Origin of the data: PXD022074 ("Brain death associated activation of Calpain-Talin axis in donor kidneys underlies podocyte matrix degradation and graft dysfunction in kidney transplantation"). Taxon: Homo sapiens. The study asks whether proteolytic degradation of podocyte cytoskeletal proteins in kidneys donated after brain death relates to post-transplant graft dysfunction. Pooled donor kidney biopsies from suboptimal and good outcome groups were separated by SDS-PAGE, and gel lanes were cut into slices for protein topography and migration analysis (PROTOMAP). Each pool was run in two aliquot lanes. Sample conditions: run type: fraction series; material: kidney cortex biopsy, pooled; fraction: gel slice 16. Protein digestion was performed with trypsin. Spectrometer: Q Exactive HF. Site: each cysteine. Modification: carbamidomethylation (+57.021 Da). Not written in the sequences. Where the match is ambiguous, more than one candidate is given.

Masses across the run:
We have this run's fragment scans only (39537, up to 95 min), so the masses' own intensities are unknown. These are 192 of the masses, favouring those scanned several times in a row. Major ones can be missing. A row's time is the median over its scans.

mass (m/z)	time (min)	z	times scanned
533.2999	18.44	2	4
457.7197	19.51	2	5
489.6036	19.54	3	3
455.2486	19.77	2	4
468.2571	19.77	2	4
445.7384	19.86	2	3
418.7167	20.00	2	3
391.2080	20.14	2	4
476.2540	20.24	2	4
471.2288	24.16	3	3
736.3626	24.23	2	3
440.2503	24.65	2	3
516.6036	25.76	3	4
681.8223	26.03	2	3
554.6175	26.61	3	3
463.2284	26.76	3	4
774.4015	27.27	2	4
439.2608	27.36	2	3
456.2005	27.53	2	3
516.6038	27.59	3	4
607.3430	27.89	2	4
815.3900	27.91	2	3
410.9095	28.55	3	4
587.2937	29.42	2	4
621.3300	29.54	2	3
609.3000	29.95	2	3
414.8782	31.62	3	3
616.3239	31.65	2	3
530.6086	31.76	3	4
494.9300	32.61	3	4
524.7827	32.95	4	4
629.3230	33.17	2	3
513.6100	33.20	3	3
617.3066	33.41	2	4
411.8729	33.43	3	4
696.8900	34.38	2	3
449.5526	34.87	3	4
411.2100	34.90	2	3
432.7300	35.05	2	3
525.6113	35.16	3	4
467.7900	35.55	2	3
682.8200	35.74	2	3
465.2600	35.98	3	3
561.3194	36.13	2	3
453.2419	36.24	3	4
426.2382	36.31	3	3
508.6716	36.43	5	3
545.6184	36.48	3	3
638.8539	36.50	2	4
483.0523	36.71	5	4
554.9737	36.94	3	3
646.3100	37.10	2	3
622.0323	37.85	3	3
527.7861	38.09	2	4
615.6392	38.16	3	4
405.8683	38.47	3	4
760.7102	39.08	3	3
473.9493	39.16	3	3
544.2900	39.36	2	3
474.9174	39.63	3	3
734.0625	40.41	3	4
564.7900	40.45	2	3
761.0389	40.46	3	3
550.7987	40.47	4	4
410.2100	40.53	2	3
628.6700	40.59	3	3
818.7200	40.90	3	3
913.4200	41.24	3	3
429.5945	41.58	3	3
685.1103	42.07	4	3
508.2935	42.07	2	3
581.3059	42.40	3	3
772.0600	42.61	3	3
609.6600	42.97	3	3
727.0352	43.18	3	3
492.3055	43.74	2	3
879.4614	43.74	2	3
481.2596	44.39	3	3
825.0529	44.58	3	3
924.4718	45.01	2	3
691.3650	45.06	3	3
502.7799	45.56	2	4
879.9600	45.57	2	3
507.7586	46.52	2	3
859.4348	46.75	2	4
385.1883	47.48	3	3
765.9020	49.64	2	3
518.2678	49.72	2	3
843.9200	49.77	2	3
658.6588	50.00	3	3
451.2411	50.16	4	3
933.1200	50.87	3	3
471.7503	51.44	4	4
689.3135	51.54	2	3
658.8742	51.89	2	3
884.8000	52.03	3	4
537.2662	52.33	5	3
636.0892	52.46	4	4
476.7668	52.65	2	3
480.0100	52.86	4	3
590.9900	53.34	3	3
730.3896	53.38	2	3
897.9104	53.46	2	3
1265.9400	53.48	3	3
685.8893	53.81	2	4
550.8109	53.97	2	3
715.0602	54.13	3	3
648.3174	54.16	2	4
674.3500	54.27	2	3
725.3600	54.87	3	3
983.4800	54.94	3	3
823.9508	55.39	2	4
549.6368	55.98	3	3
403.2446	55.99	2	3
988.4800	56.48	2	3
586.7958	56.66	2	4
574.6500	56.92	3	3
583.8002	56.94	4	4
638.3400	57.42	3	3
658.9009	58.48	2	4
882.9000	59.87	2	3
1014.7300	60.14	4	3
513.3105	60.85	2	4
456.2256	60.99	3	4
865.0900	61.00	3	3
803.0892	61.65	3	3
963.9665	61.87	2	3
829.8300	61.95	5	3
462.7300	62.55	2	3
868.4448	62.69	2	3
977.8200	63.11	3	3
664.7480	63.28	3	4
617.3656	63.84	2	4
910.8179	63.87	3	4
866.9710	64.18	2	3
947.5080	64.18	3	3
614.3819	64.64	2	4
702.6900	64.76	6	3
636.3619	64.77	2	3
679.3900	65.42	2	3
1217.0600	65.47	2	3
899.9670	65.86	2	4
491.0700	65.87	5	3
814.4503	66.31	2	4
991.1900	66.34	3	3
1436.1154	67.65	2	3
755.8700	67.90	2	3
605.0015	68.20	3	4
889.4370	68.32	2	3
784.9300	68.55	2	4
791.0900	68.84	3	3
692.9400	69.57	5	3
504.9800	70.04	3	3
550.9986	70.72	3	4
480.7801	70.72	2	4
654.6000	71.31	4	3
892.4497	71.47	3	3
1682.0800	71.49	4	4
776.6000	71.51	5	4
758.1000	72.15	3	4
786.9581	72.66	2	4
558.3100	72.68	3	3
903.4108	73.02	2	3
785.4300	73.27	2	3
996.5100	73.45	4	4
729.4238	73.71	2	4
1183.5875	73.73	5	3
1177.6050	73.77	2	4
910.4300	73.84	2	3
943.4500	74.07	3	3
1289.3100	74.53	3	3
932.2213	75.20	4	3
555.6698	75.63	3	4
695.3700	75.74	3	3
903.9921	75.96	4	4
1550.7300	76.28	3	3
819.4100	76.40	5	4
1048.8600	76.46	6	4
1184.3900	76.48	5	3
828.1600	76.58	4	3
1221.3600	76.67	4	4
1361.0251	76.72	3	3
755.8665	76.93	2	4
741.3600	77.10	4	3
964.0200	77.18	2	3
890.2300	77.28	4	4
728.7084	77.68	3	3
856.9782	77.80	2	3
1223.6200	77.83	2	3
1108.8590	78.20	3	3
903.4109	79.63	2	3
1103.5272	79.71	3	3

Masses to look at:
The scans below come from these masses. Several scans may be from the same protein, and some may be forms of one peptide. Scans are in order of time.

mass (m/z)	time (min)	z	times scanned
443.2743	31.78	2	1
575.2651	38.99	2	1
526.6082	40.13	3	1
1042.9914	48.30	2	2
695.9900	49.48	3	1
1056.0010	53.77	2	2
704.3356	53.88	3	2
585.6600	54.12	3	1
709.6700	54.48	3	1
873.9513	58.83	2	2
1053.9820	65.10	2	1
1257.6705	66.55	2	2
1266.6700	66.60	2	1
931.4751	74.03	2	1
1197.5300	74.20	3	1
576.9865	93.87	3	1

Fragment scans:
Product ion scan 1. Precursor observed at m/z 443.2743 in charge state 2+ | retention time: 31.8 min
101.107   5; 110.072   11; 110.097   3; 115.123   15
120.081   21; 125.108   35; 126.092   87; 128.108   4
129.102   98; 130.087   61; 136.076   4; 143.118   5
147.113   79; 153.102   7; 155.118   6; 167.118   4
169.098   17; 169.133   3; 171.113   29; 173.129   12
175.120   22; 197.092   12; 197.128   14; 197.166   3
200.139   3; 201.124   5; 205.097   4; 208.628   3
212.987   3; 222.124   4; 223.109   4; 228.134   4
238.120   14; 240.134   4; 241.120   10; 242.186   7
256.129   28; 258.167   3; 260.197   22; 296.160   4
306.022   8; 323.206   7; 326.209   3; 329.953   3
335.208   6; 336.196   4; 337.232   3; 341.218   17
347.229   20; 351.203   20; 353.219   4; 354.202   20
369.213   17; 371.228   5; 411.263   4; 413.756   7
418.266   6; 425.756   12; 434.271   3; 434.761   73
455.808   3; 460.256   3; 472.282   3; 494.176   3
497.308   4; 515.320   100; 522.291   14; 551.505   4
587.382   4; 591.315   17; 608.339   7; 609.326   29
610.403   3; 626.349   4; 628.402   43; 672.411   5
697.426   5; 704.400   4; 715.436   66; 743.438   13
Assignments:
147.11  y1 +K
260.20  y2 +L
347.23  y3 +S
418.27  y4 +A
515.32  y5 +P
628.40  y6 +L
715.44  y7 +S
171.11  b1 +(ac)-K
371.23  b3 +SL
626.35  b6 +PAS
129.10  y1-H2O
130.09  y1-NH3
242.19  y2-H2O
201.12  y4-NH3^2
497.31  y5-H2O
697.43  y7-H2O
240.13  b2-H2O
241.12  b2-NH3
353.22  b3-H2O
354.20  b3-NH3
522.29  b5-NH3
608.34  b6-H2O
609.33  b6-NH3
143.12  a1
434.27  parent-H2O^2
434.76  parent-NH3^2
169.10  internal-PA
238.12  internal-PAS-H2O
256.13  internal-PAS
369.21  internal-SLPA
101.11  K immonium
Ranked matches: {"(ac)-KSLPASLK": "probable"}
Protein: Glycine N-acyltransferase (GLYAT, Q6IB77)

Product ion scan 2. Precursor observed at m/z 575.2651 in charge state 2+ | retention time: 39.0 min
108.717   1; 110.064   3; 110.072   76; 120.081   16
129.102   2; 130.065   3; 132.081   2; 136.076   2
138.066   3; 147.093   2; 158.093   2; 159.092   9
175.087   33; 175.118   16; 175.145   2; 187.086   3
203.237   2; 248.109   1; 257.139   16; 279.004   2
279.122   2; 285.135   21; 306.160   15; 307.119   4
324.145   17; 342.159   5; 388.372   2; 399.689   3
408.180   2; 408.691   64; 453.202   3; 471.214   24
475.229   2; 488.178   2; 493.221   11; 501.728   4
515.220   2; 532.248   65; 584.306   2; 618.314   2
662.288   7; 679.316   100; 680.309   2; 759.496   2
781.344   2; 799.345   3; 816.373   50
Assignments:
175.12  y1 +R
475.23  y4 +GNE
532.25  y5 +G
679.32  y6 +F
816.37  y7 +H
408.69  y7^2
501.73  y8^2 +W
471.21  b3 +FWH
158.09  y1-NH3
515.22  y5-NH3
662.29  y6-NH3
799.35  y7-NH3
399.69  y7-H2O^2
493.22  y8-NH3^2
453.20  b3-H2O
306.16  a2
257.14  internal-HF-CO
285.14  internal-HF
324.15  internal-WH
342.16  internal-HFG
110.07  H immonium
120.08  F immonium
159.09  W immonium
Ranked matches: {"FWHFGGNER": "confident"}
Protein: Glycine N-acyltransferase (GLYAT, Q6IB77)

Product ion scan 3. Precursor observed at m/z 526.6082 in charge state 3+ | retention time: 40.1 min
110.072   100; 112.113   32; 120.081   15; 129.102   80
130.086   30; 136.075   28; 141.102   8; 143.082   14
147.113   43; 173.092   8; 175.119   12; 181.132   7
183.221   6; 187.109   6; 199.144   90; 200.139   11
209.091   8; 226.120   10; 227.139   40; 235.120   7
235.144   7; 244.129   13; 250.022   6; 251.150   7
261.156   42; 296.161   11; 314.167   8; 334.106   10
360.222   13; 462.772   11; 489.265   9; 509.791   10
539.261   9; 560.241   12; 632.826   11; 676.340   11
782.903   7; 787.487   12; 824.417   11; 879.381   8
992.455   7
Assignments:
147.11  y1 +K
261.16  y2 +N
360.22  y3 +V
509.79  y9^2
632.83  y11^2 +MD
676.34  y12^2 +S
227.14  b2 +(+26)-LS
314.17  b3 +S
560.24  b5 +MD
129.10  y1-H2O
130.09  y1-NH3
244.13  y2-NH3
296.16  b3-H2O
112.11  a1
199.14  a2
251.15  internal-HL
334.11  internal-SMD
110.07  H immonium
Ranked matches: {"(+26)-LSSMDVTHAHLVNK": "possible"}
Protein: Glycine N-acyltransferase (GLYAT, Q6IB77), if the peptide is right

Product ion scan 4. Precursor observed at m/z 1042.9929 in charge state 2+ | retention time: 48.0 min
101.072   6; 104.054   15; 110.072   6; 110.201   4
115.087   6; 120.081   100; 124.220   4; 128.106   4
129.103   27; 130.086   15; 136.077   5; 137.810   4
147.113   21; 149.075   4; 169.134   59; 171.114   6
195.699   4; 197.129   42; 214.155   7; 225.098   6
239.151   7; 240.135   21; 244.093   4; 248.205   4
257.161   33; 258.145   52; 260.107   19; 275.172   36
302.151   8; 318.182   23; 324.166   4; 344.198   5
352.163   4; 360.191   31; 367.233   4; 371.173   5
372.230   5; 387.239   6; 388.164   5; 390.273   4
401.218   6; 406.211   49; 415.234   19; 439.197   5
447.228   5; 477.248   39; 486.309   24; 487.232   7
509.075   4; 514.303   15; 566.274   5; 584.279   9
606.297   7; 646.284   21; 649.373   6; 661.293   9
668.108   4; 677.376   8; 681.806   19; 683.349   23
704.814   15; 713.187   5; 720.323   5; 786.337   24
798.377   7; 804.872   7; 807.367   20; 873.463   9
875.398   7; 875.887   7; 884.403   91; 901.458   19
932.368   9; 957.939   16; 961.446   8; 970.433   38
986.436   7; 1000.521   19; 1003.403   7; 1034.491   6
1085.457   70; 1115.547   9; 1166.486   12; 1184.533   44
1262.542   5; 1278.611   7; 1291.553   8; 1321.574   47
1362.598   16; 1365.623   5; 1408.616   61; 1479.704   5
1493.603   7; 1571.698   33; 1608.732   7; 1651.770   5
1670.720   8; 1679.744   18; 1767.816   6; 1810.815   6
Assignments:
147.11  y1 +K
275.17  y2 +Q
406.21  y3 +M
477.25  y4 +A
606.30  y5 +E
720.32  y6 +N
807.37  y7 +S
970.43  y8 +Y
1085.46  y9 +D
1184.53  y10 +V
1321.57  y11 +H
661.29  y11^2
1408.62  y12 +S
704.81  y12^2
1571.70  y13 +Y
786.34  y13^2
1670.72  y14 +V
1767.82  y15 +P
884.40  y15^2
957.94  y16^2 +F
986.44  y17^2 +G
171.11  b2 +LG
318.18  b3 +F
415.23  b4 +P
514.30  b5 +V
677.38  b6 +Y
901.46  b8 +SH
1000.52  b9 +V
1115.55  b10 +D
1278.61  b11 +Y
1365.62  b12 +S
1479.70  b13 +N
1608.73  b14 +E
804.87  b14^2
1679.74  b15 +A
1810.82  b16 +M
129.10  y1-H2O
130.09  y1-NH3
257.16  y2-H2O
258.15  y2-NH3
875.40  y15-H2O^2
875.89  y15-NH3^2
387.24  a4
486.31  a5
649.37  a6
873.46  a8
1651.77  a15
1034.49  parent-NH3^2
169.13  internal-PV-CO
197.13  internal-PV
225.10  internal-SH
244.09  internal-NE
260.11  internal-MQ
302.15  internal-GFP
324.17  internal-SHV
344.20  internal-FPV
352.16  internal-HVD
360.19  internal-PVY
388.16  internal-YSH
401.22  internal-GFPV
439.20  internal-SHVD
447.23  internal-PVYS
487.23  internal-VYSH
584.28  internal-PVYSH
683.35  internal-PVYSHV
101.07  Q immonium
104.05  M immonium
110.07  H immonium
120.08  F immonium
136.08  Y immonium
Ranked matches: {"LGFPVYSHVDYSNEAMQK": "confident"}
Protein: Glycine N-acyltransferase (GLYAT, Q6IB77)

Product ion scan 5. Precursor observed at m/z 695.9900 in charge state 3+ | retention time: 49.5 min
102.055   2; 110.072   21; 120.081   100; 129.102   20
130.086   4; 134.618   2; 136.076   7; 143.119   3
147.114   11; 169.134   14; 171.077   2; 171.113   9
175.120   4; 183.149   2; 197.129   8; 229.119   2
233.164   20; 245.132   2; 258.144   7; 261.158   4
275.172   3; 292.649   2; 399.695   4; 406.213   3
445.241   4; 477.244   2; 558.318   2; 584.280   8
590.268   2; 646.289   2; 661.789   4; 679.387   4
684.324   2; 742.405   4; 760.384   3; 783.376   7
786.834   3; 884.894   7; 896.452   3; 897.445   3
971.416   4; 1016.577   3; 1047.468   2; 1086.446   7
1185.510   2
Relative to scan 4, this peptide measures about 0.98 Da heavier. Recurring here: that scan's b2, y1, y2, y3 and y4. Moved by the same mass, divided by the ion's charge: that scan's y8 to 971.42, y9 to 1086.45, y10 to 1185.51, y11^2 to 661.79, y13^2 to 786.83.
Assignments:
147.11  y1 +K
275.17  y2 +Q
406.21  y3 +M
477.24  y4 +A
971.42  y8
1086.45  y9 +D
1185.51  y10 +V
661.79  y11^2 +H
786.83  y13^2 +YS
884.89  y15^2 +PV
590.27  y15^3
171.11  b2 +LG
129.10  y1-H2O
130.09  y1-NH3
258.14  y2-NH3
143.12  a2
169.13  internal-PV-CO
197.13  internal-PV
584.28  internal-PVYSH
102.06  E immonium
110.07  H immonium
120.08  F immonium
136.08  Y immonium
Ranked matches: {"LGFPVYSHVDYSN(deam)EAMQK": "probable"}
Protein: Glycine N-acyltransferase (GLYAT, Q6IB77)

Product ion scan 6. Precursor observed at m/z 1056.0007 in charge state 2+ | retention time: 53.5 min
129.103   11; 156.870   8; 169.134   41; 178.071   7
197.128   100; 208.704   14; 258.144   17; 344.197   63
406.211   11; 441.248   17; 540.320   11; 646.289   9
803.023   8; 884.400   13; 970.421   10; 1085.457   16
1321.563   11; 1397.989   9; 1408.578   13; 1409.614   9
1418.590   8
Assignments:
406.21  y3 +MQK
970.42  y8
1085.46  y9 +D
1321.56  y11 +HV
884.40  y15^2
197.13  b2 +(+26)-LG
344.20  b3 +F
441.25  b4 +P
540.32  b5 +V
129.10  y1-H2O
258.14  y2-NH3
169.13  a2
Ranked matches: {"(+26)-LGFPVYSHVDYSNEAMQK": "possible"}
Protein: Glycine N-acyltransferase (GLYAT, Q6IB77), if the peptide is right

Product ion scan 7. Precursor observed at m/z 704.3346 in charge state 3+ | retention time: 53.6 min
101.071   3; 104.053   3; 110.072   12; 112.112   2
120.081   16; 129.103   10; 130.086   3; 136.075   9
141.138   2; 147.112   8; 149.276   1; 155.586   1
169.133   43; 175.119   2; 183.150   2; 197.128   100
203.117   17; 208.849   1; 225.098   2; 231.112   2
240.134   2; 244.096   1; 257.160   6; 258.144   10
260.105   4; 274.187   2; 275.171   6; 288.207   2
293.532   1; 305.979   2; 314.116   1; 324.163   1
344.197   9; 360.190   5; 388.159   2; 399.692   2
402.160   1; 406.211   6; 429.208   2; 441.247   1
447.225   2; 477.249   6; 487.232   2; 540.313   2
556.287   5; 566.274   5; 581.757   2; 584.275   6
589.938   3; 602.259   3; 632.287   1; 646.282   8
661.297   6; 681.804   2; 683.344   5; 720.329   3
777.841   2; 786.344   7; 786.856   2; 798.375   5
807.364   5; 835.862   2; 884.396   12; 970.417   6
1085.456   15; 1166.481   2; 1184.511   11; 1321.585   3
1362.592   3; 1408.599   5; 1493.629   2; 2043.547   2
Relative to scan 4, this peptide measures about 26.01 Da heavier. The peaks in common include scan 4's y8, y9, y10, y11, y11^2, y12, y13^2 and y15^2. Shifted by that mass: scan 4's b2 to 197.13, b3 to 344.20, b4 to 441.25, b5 to 540.31.
Assignments:
147.11  y1 +K
275.17  y2 +Q
406.21  y3 +M
477.25  y4 +A
720.33  y6 +NE
807.36  y7 +S
970.42  y8 +Y
1085.46  y9 +D
1184.51  y10 +V
1321.59  y11 +H
661.30  y11^2
1408.60  y12 +S
786.34  y13^2 +Y
835.86  y14^2 +V
884.40  y15^2 +P
589.94  y15^3
197.13  b2 +(+26)-LG
344.20  b3 +F
441.25  b4 +P
540.31  b5 +V
129.10  y1-H2O
130.09  y1-NH3
257.16  y2-H2O
258.14  y2-NH3
777.84  y13-NH3^2
112.11  a1
169.13  a2
225.10  internal-SH
260.11  internal-MQ
324.16  internal-SHV
360.19  internal-PVY
388.16  internal-YSH
402.16  internal-SNEA
447.23  internal-PVYS
487.23  internal-VYSH
101.07  Q immonium
104.05  M immonium
110.07  H immonium
120.08  F immonium
136.08  Y immonium
Ranked matches: {"(+26)-LGFPVYSHVDYSNEAMQK": "probable"}
Protein: Glycine N-acyltransferase (GLYAT, Q6IB77)

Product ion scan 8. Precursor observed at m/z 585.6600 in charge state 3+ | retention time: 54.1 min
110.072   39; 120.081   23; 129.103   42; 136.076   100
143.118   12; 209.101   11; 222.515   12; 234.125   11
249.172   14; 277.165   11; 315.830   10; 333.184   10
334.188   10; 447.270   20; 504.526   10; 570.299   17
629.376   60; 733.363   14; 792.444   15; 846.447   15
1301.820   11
Assignments:
570.30  y5
733.36  y6 +Y
846.45  y7 +I
277.17  b2 +(+26)-LH
334.19  b3 +G
447.27  b4 +L
129.10  y1-H2O
629.38  b6-H2O
792.44  b7-H2O
249.17  a2
209.10  internal-HA
110.07  H immonium
136.08  Y immonium
Ranked matches: {"(+26)-LHGLVTYVIYSHAQK": "possible"}
Protein: Glycine N-acyltransferase (GLYAT, Q6IB77), if the peptide is right

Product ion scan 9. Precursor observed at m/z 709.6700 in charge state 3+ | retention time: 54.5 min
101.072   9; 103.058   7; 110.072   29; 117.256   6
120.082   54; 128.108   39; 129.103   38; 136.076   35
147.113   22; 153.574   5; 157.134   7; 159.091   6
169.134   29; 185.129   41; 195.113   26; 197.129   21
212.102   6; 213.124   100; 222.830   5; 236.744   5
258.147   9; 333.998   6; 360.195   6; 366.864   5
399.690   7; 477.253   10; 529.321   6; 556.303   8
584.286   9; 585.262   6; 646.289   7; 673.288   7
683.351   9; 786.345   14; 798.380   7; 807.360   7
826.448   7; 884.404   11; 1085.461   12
Assignments:
147.11  y1 +K
477.25  y4 +AMQ
807.36  y7 +SNE
1085.46  y9 +DY
786.35  y13^2
884.40  y15^2 +PV
213.12  b2 +(ac)-LG
360.20  b3 +F
129.10  y1-H2O
258.15  y2-NH3
195.11  b2-H2O
128.11  a1
185.13  a2
169.13  internal-PV-CO
197.13  internal-PV
584.29  internal-PVYSH
683.35  internal-PVYSHV
101.07  Q immonium
110.07  H immonium
120.08  F immonium
136.08  Y immonium
Ranked matches: {"(ac)-LGFPVYSHVDYSNEAMQK": "possible"}
Protein: Glycine N-acyltransferase (GLYAT, Q6IB77), if the peptide is right

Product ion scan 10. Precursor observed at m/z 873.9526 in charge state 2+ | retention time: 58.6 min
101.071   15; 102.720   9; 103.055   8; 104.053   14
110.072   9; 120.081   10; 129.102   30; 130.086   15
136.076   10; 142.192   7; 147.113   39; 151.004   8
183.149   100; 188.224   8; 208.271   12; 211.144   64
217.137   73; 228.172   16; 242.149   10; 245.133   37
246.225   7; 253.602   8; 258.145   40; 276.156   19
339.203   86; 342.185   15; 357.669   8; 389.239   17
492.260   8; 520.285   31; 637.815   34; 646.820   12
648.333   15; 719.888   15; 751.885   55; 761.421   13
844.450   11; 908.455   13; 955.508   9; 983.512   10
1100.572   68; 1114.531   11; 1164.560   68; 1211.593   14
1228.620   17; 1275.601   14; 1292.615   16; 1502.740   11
Assignments:
147.11  y1 +K
276.16  y2 +E
389.24  y3 +L
520.29  y4 +M
648.33  y5 +Q
761.42  y6 +L
908.46  y7 +M(ox)
1164.56  y10 +GAQ
1292.62  y11 +Q
646.82  y11^2
751.89  y13^2 +PL
245.13  b2 +ML
342.19  b3 +P
129.10  y1-H2O
130.09  y1-NH3
258.15  y2-H2O
1100.57  y10-CH4SO
1275.60  y11-NH3
637.82  y11-H2O^2
719.89  y13-CH4SO^2
217.14  a2
183.15  internal-LP-CO
211.14  internal-LP
242.15  internal-LQ
339.20  internal-PLQ
101.07  Q immonium
104.05  M immonium
Ranked matches: {"MLPLQGAQM(ox)LQMLEK": "confident"}
Protein: Glycine N-acyltransferase (GLYAT, Q6IB77)

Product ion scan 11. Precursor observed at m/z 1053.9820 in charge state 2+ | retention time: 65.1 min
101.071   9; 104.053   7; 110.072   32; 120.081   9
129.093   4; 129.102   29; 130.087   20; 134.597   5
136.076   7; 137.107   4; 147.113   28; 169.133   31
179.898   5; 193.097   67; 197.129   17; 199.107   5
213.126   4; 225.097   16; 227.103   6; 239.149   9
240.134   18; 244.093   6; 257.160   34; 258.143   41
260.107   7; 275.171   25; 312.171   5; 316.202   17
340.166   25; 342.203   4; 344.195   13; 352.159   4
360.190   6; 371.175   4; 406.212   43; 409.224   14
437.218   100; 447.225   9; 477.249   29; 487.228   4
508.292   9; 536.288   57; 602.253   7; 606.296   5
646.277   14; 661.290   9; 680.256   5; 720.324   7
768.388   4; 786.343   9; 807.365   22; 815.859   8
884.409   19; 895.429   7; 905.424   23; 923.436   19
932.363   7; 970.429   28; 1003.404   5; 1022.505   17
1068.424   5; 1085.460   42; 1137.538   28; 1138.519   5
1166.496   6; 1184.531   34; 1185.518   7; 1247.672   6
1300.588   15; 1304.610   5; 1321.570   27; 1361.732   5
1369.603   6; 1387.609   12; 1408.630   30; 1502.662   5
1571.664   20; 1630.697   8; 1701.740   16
Assignments: -
Ranked matches: no reliable match

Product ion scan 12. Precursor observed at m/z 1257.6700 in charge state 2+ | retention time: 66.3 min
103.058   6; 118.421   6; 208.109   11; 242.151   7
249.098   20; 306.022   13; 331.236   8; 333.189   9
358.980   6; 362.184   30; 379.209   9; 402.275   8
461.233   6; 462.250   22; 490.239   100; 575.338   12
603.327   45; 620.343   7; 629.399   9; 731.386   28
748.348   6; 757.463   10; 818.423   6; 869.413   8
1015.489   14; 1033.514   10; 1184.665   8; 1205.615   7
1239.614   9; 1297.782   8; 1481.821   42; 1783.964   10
Assignments:
331.24  y3 +AIK
402.28  y4 +A
629.40  y6 +NL
757.46  y7 +Q
1184.67  y11
1481.82  y14 +PSL
1783.96  y17 +SSQ
249.10  b2 +(pyro)-QH
362.18  b3 +L
490.24  b4 +Q
603.33  b5 +I
731.39  b6 +Q
818.42  b7 +S
1033.51  b9 +SQ
1015.49  b9-H2O
462.25  a4
242.15  internal-LQ
379.21  internal-HLQ
Ranked matches: {"(pyro)-QHLQIQSSQPSLNEAIQNLAAIK": "confident"}
Protein: Glycine N-acyltransferase (GLYAT, Q6IB77)

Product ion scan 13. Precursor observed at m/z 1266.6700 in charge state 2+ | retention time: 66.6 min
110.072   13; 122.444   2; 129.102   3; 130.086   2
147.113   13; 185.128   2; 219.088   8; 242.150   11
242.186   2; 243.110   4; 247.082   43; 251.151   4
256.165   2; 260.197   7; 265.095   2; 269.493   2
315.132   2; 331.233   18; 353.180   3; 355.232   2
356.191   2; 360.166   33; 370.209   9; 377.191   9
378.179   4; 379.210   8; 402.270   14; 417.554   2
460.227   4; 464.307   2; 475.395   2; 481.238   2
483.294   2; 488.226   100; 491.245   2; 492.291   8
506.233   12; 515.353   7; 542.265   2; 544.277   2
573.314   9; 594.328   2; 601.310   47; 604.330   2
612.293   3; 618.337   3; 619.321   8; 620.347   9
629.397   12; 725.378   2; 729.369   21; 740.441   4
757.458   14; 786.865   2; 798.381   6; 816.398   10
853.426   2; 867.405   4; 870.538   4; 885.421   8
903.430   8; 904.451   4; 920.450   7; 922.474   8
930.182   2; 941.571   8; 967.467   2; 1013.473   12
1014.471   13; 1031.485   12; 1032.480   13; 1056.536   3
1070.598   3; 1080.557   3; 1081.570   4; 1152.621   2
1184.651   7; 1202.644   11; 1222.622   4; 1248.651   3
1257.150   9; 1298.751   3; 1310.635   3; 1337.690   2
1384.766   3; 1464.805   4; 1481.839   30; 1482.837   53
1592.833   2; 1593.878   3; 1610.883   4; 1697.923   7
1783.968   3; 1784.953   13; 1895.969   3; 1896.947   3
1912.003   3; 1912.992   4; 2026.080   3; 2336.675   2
Compared with scan 12, the neutral mass is about 18.00 Da heavier. Recurring here: that scan's y3, y4, y6, y7, y11 and y14.
Assignments:
147.11  y1 +K
260.20  y2 +I
331.23  y3 +A
402.27  y4 +A
515.35  y5 +L
629.40  y6 +N
757.46  y7 +Q
870.54  y8 +I
941.57  y9 +A
1184.65  y11 +NE
1384.77  y13 +SL
1481.84  y14 +P
1610.88  y15 +Q(deam)
1697.92  y16 +S
1784.95  y17 +S
1912.99  y18 +Q
2026.08  y19 +I
1202.64  y22^2 +HLQ
379.21  b3 +QHL
620.35  b5 +QI
922.47  b8 +QSS
129.10  y1-H2O
130.09  y1-NH3
242.19  y2-H2O
740.44  y7-NH3
1464.81  y14-NH3
1895.97  y18-NH3
904.45  b8-H2O
256.17  internal-LAA
315.13  internal-NEA
355.23  internal-LQI
356.19  internal-IQN
370.21  internal-QIQ
483.29  internal-LQIQ
492.29  internal-HLQI
110.07  H immonium
1482.84  y14+i
Ranked matches: {"QHLQIQSSQ(deam)PSLNEAIQNLAAIK": "likely", "QHLQIQSSQPSLN(deam)EAIQNLAAIK": "unlikely"}
Protein: Glycine N-acyltransferase (GLYAT, Q6IB77)

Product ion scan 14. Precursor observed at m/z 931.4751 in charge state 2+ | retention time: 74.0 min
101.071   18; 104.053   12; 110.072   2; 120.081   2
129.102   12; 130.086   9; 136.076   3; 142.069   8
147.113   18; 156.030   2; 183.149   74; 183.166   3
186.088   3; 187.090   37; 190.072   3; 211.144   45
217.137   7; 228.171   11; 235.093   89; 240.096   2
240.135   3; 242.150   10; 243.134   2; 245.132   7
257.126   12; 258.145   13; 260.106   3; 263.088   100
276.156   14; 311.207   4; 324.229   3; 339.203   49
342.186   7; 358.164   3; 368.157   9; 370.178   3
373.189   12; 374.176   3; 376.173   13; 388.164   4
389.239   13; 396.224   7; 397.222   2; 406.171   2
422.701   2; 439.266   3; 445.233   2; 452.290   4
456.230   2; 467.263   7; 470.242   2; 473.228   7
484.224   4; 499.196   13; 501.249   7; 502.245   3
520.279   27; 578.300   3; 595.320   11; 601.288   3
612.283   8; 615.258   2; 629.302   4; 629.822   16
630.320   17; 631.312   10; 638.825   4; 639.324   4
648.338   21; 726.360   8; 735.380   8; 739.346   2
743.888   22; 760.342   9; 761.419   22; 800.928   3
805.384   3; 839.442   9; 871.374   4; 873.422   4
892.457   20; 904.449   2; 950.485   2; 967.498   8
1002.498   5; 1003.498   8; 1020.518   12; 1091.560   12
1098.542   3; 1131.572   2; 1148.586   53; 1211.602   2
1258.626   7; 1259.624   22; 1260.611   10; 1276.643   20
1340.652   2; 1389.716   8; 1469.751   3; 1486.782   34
Relative to scan 10, this peptide measures about 115.05 Da heavier. Recurring here: that scan's y1, y2, y3, y4, y5 and y6.
Assignments:
147.11  y1 +K
276.16  y2 +E
389.24  y3 +L
520.28  y4 +M
648.34  y5 +Q
761.42  y6 +L
892.46  y7 +M
1020.52  y8 +Q
1091.56  y9 +A
1148.59  y10 +G
1276.64  y11 +Q
638.83  y11^2
1389.72  y12 +L
1486.78  y13 +P
743.89  y13^2
263.09  b2 +MM
376.17  b3 +L
473.23  b4 +P
129.10  y1-H2O
130.09  y1-NH3
258.15  y2-H2O
630.32  y5-H2O
631.31  y5-NH3
1002.50  y8-H2O
1003.50  y8-NH3
502.25  y8-NH3^2
1131.57  y10-NH3
1258.63  y11-H2O
1259.62  y11-NH3
629.82  y11-H2O^2
1469.75  y13-NH3
735.38  y13-NH3^2
358.16  b3-H2O
235.09  a2
445.23  a4
183.15  internal-LP-CO
186.09  internal-QG
211.14  internal-LP
217.14  internal-ML-CO
242.15  internal-LQ
243.13  internal-LE
245.13  internal-ML
257.13  internal-QGA
260.11  internal-QM
324.23  internal-LPL
339.20  internal-PLQ
342.19  internal-MLP
373.19  internal-QML
374.18  internal-MLE
388.16  internal-GAQM
396.22  internal-PLQG
452.29  internal-LPLQ
467.26  internal-PLQGA
501.25  internal-QMLQ
595.32  internal-PLQGAQ
101.07  Q immonium
104.05  M immonium
639.32  y11^2+i
Ranked matches: {"MMLPLQGAQMLQMLEK": "confident"}
Protein: Glycine N-acyltransferase (GLYAT, Q6IB77)

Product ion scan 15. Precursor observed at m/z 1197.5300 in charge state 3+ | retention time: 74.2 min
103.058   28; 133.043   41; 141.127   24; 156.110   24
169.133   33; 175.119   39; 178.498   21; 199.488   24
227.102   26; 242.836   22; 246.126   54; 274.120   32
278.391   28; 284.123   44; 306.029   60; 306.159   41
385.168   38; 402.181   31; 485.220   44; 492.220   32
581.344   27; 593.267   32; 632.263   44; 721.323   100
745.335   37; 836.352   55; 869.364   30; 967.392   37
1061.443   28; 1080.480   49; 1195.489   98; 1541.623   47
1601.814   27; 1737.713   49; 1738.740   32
Assignments:
175.12  y1 +R
306.16  y2 +M
492.22  y4 +GE
593.27  y5 +T
721.32  y6 +Q
836.35  y7 +D
967.39  y8 +M
1080.48  y9 +L
1195.49  y10 +D
1541.62  y12 +CW
1737.71  y14 +PV
869.36  y14^2
1061.44  y18^2
274.12  b2 +CI
402.18  b3 +Q
485.22  b4-H2O
745.34  b6-H2O
133.04  a1
246.13  a2
227.10  internal-PE
284.12  internal-GPE
385.17  internal-PEGT
Ranked matches: {"CIQTFP(ox)TCCLLGPEGTPVCWDLMDQTGEMR selected as M+2": "likely", "CIQTFPTCCLLGP(ox)EGTPVCWDLMDQTGEMR selected as M+2": "unlikely"}
Protein: Glycine N-acyltransferase (GLYAT, Q6IB77)

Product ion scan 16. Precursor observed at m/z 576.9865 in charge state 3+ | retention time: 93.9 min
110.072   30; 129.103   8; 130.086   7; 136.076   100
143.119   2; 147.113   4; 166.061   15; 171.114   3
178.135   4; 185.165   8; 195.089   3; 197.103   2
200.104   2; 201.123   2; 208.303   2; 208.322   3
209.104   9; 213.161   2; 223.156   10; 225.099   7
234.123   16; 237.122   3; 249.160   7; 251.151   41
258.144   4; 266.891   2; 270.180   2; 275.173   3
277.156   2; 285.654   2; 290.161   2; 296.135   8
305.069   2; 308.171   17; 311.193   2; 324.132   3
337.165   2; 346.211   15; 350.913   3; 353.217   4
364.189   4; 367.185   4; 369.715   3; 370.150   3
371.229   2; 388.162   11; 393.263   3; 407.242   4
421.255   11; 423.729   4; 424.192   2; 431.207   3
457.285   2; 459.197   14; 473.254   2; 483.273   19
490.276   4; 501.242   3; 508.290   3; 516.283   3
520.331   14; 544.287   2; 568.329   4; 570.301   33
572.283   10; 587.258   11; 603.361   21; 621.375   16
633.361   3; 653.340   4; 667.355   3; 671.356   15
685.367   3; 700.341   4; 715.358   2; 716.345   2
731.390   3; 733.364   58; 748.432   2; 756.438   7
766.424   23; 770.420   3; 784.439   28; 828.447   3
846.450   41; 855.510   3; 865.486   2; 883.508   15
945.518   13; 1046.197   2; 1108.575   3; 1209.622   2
Assignments:
147.11  y1 +K
275.17  y2 +Q
346.21  y3 +A
483.27  y4 +H
570.30  y5 +S
285.65  y5^2
733.36  y6 +Y
367.19  y6^2
846.45  y7 +I
423.73  y7^2
945.52  y8 +V
1108.58  y9 +Y
1209.62  y10 +T
251.15  b2 +LH
308.17  b3 +G
421.26  b4 +L
520.33  b5 +V
621.38  b6 +T
311.19  b6^2
784.44  b7 +Y
883.51  b8 +V
129.10  y1-H2O
130.09  y1-NH3
258.14  y2-NH3
715.36  y6-H2O
716.35  y6-NH3
828.45  y7-H2O
731.39  y13-NH3^2
290.16  b3-H2O
603.36  b6-H2O
766.42  b7-H2O
865.49  b8-H2O
223.16  a2
393.26  a4
756.44  a7
855.51  a8
143.12  internal-GL-CO
171.11  internal-GL
185.17  internal-LV-CO
195.09  internal-HG
197.10  internal-SH-CO
200.10  internal-AQ
201.12  internal-VT
209.10  internal-HA
213.16  internal-LV
225.10  internal-SH
249.16  internal-IY-CO
270.18  internal-GLV
277.16  internal-IY
296.14  internal-SHA
337.17  internal-HAQ
364.19  internal-VTY
370.15  internal-YSH-H2O
371.23  internal-GLVT
388.16  internal-YSH
407.24  internal-HGLV
424.19  internal-SHAQ
459.20  internal-YSHA
110.07  H immonium
136.08  Y immonium
Ranked matches: {"LHGLVTYVIYSHAQK": "confident"}
Protein: Glycine N-acyltransferase (GLYAT, Q6IB77)

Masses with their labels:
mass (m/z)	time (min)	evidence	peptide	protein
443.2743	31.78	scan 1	(ac)-KSLPASLK	GLYAT
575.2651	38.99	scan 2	FWHFGGNER	GLYAT
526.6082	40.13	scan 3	(+26)-LSSMDVTHAHLVNK (only a guess)	GLYAT, if the peptide is right
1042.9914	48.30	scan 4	LGFPVYSHVDYSNEAMQK	GLYAT
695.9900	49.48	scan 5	LGFPVYSHVDYSN(deam)EAMQK	GLYAT
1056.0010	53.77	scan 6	(+26)-LGFPVYSHVDYSNEAMQK (only a guess)	GLYAT, if the peptide is right
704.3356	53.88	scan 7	(+26)-LGFPVYSHVDYSNEAMQK	GLYAT
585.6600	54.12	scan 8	(+26)-LHGLVTYVIYSHAQK (only a guess)	GLYAT, if the peptide is right
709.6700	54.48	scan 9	(ac)-LGFPVYSHVDYSNEAMQK (only a guess)	GLYAT, if the peptide is right
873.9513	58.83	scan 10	MLPLQGAQM(ox)LQMLEK	GLYAT
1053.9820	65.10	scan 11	unknown	-
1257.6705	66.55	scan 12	(pyro)-QHLQIQSSQPSLNEAIQNLAAIK	GLYAT
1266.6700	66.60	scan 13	QHLQIQSSQ(deam)PSLNEAIQNLAAIK (site uncertain)	GLYAT
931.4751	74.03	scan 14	MMLPLQGAQMLQMLEK	GLYAT
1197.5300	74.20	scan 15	CIQTFP(ox)TCCLLGPEGTPVCWDLMDQTGEMR selected as M+2 (site uncertain)	GLYAT
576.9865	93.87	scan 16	LHGLVTYVIYSHAQK	GLYAT

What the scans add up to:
- Scans 1, 2, 4, 5, 7, 10, 12, 13, 14, 15 and 16: 8 peptides of Glycine N-acyltransferase (GLYAT, Q6IB77). These scans cover residues 1-16, 20-27, 100-122, 184-192, 200-229, 239-253 and 257-274 of its 296 residues. Scans 3, 6, 8 and 9 may belong here too.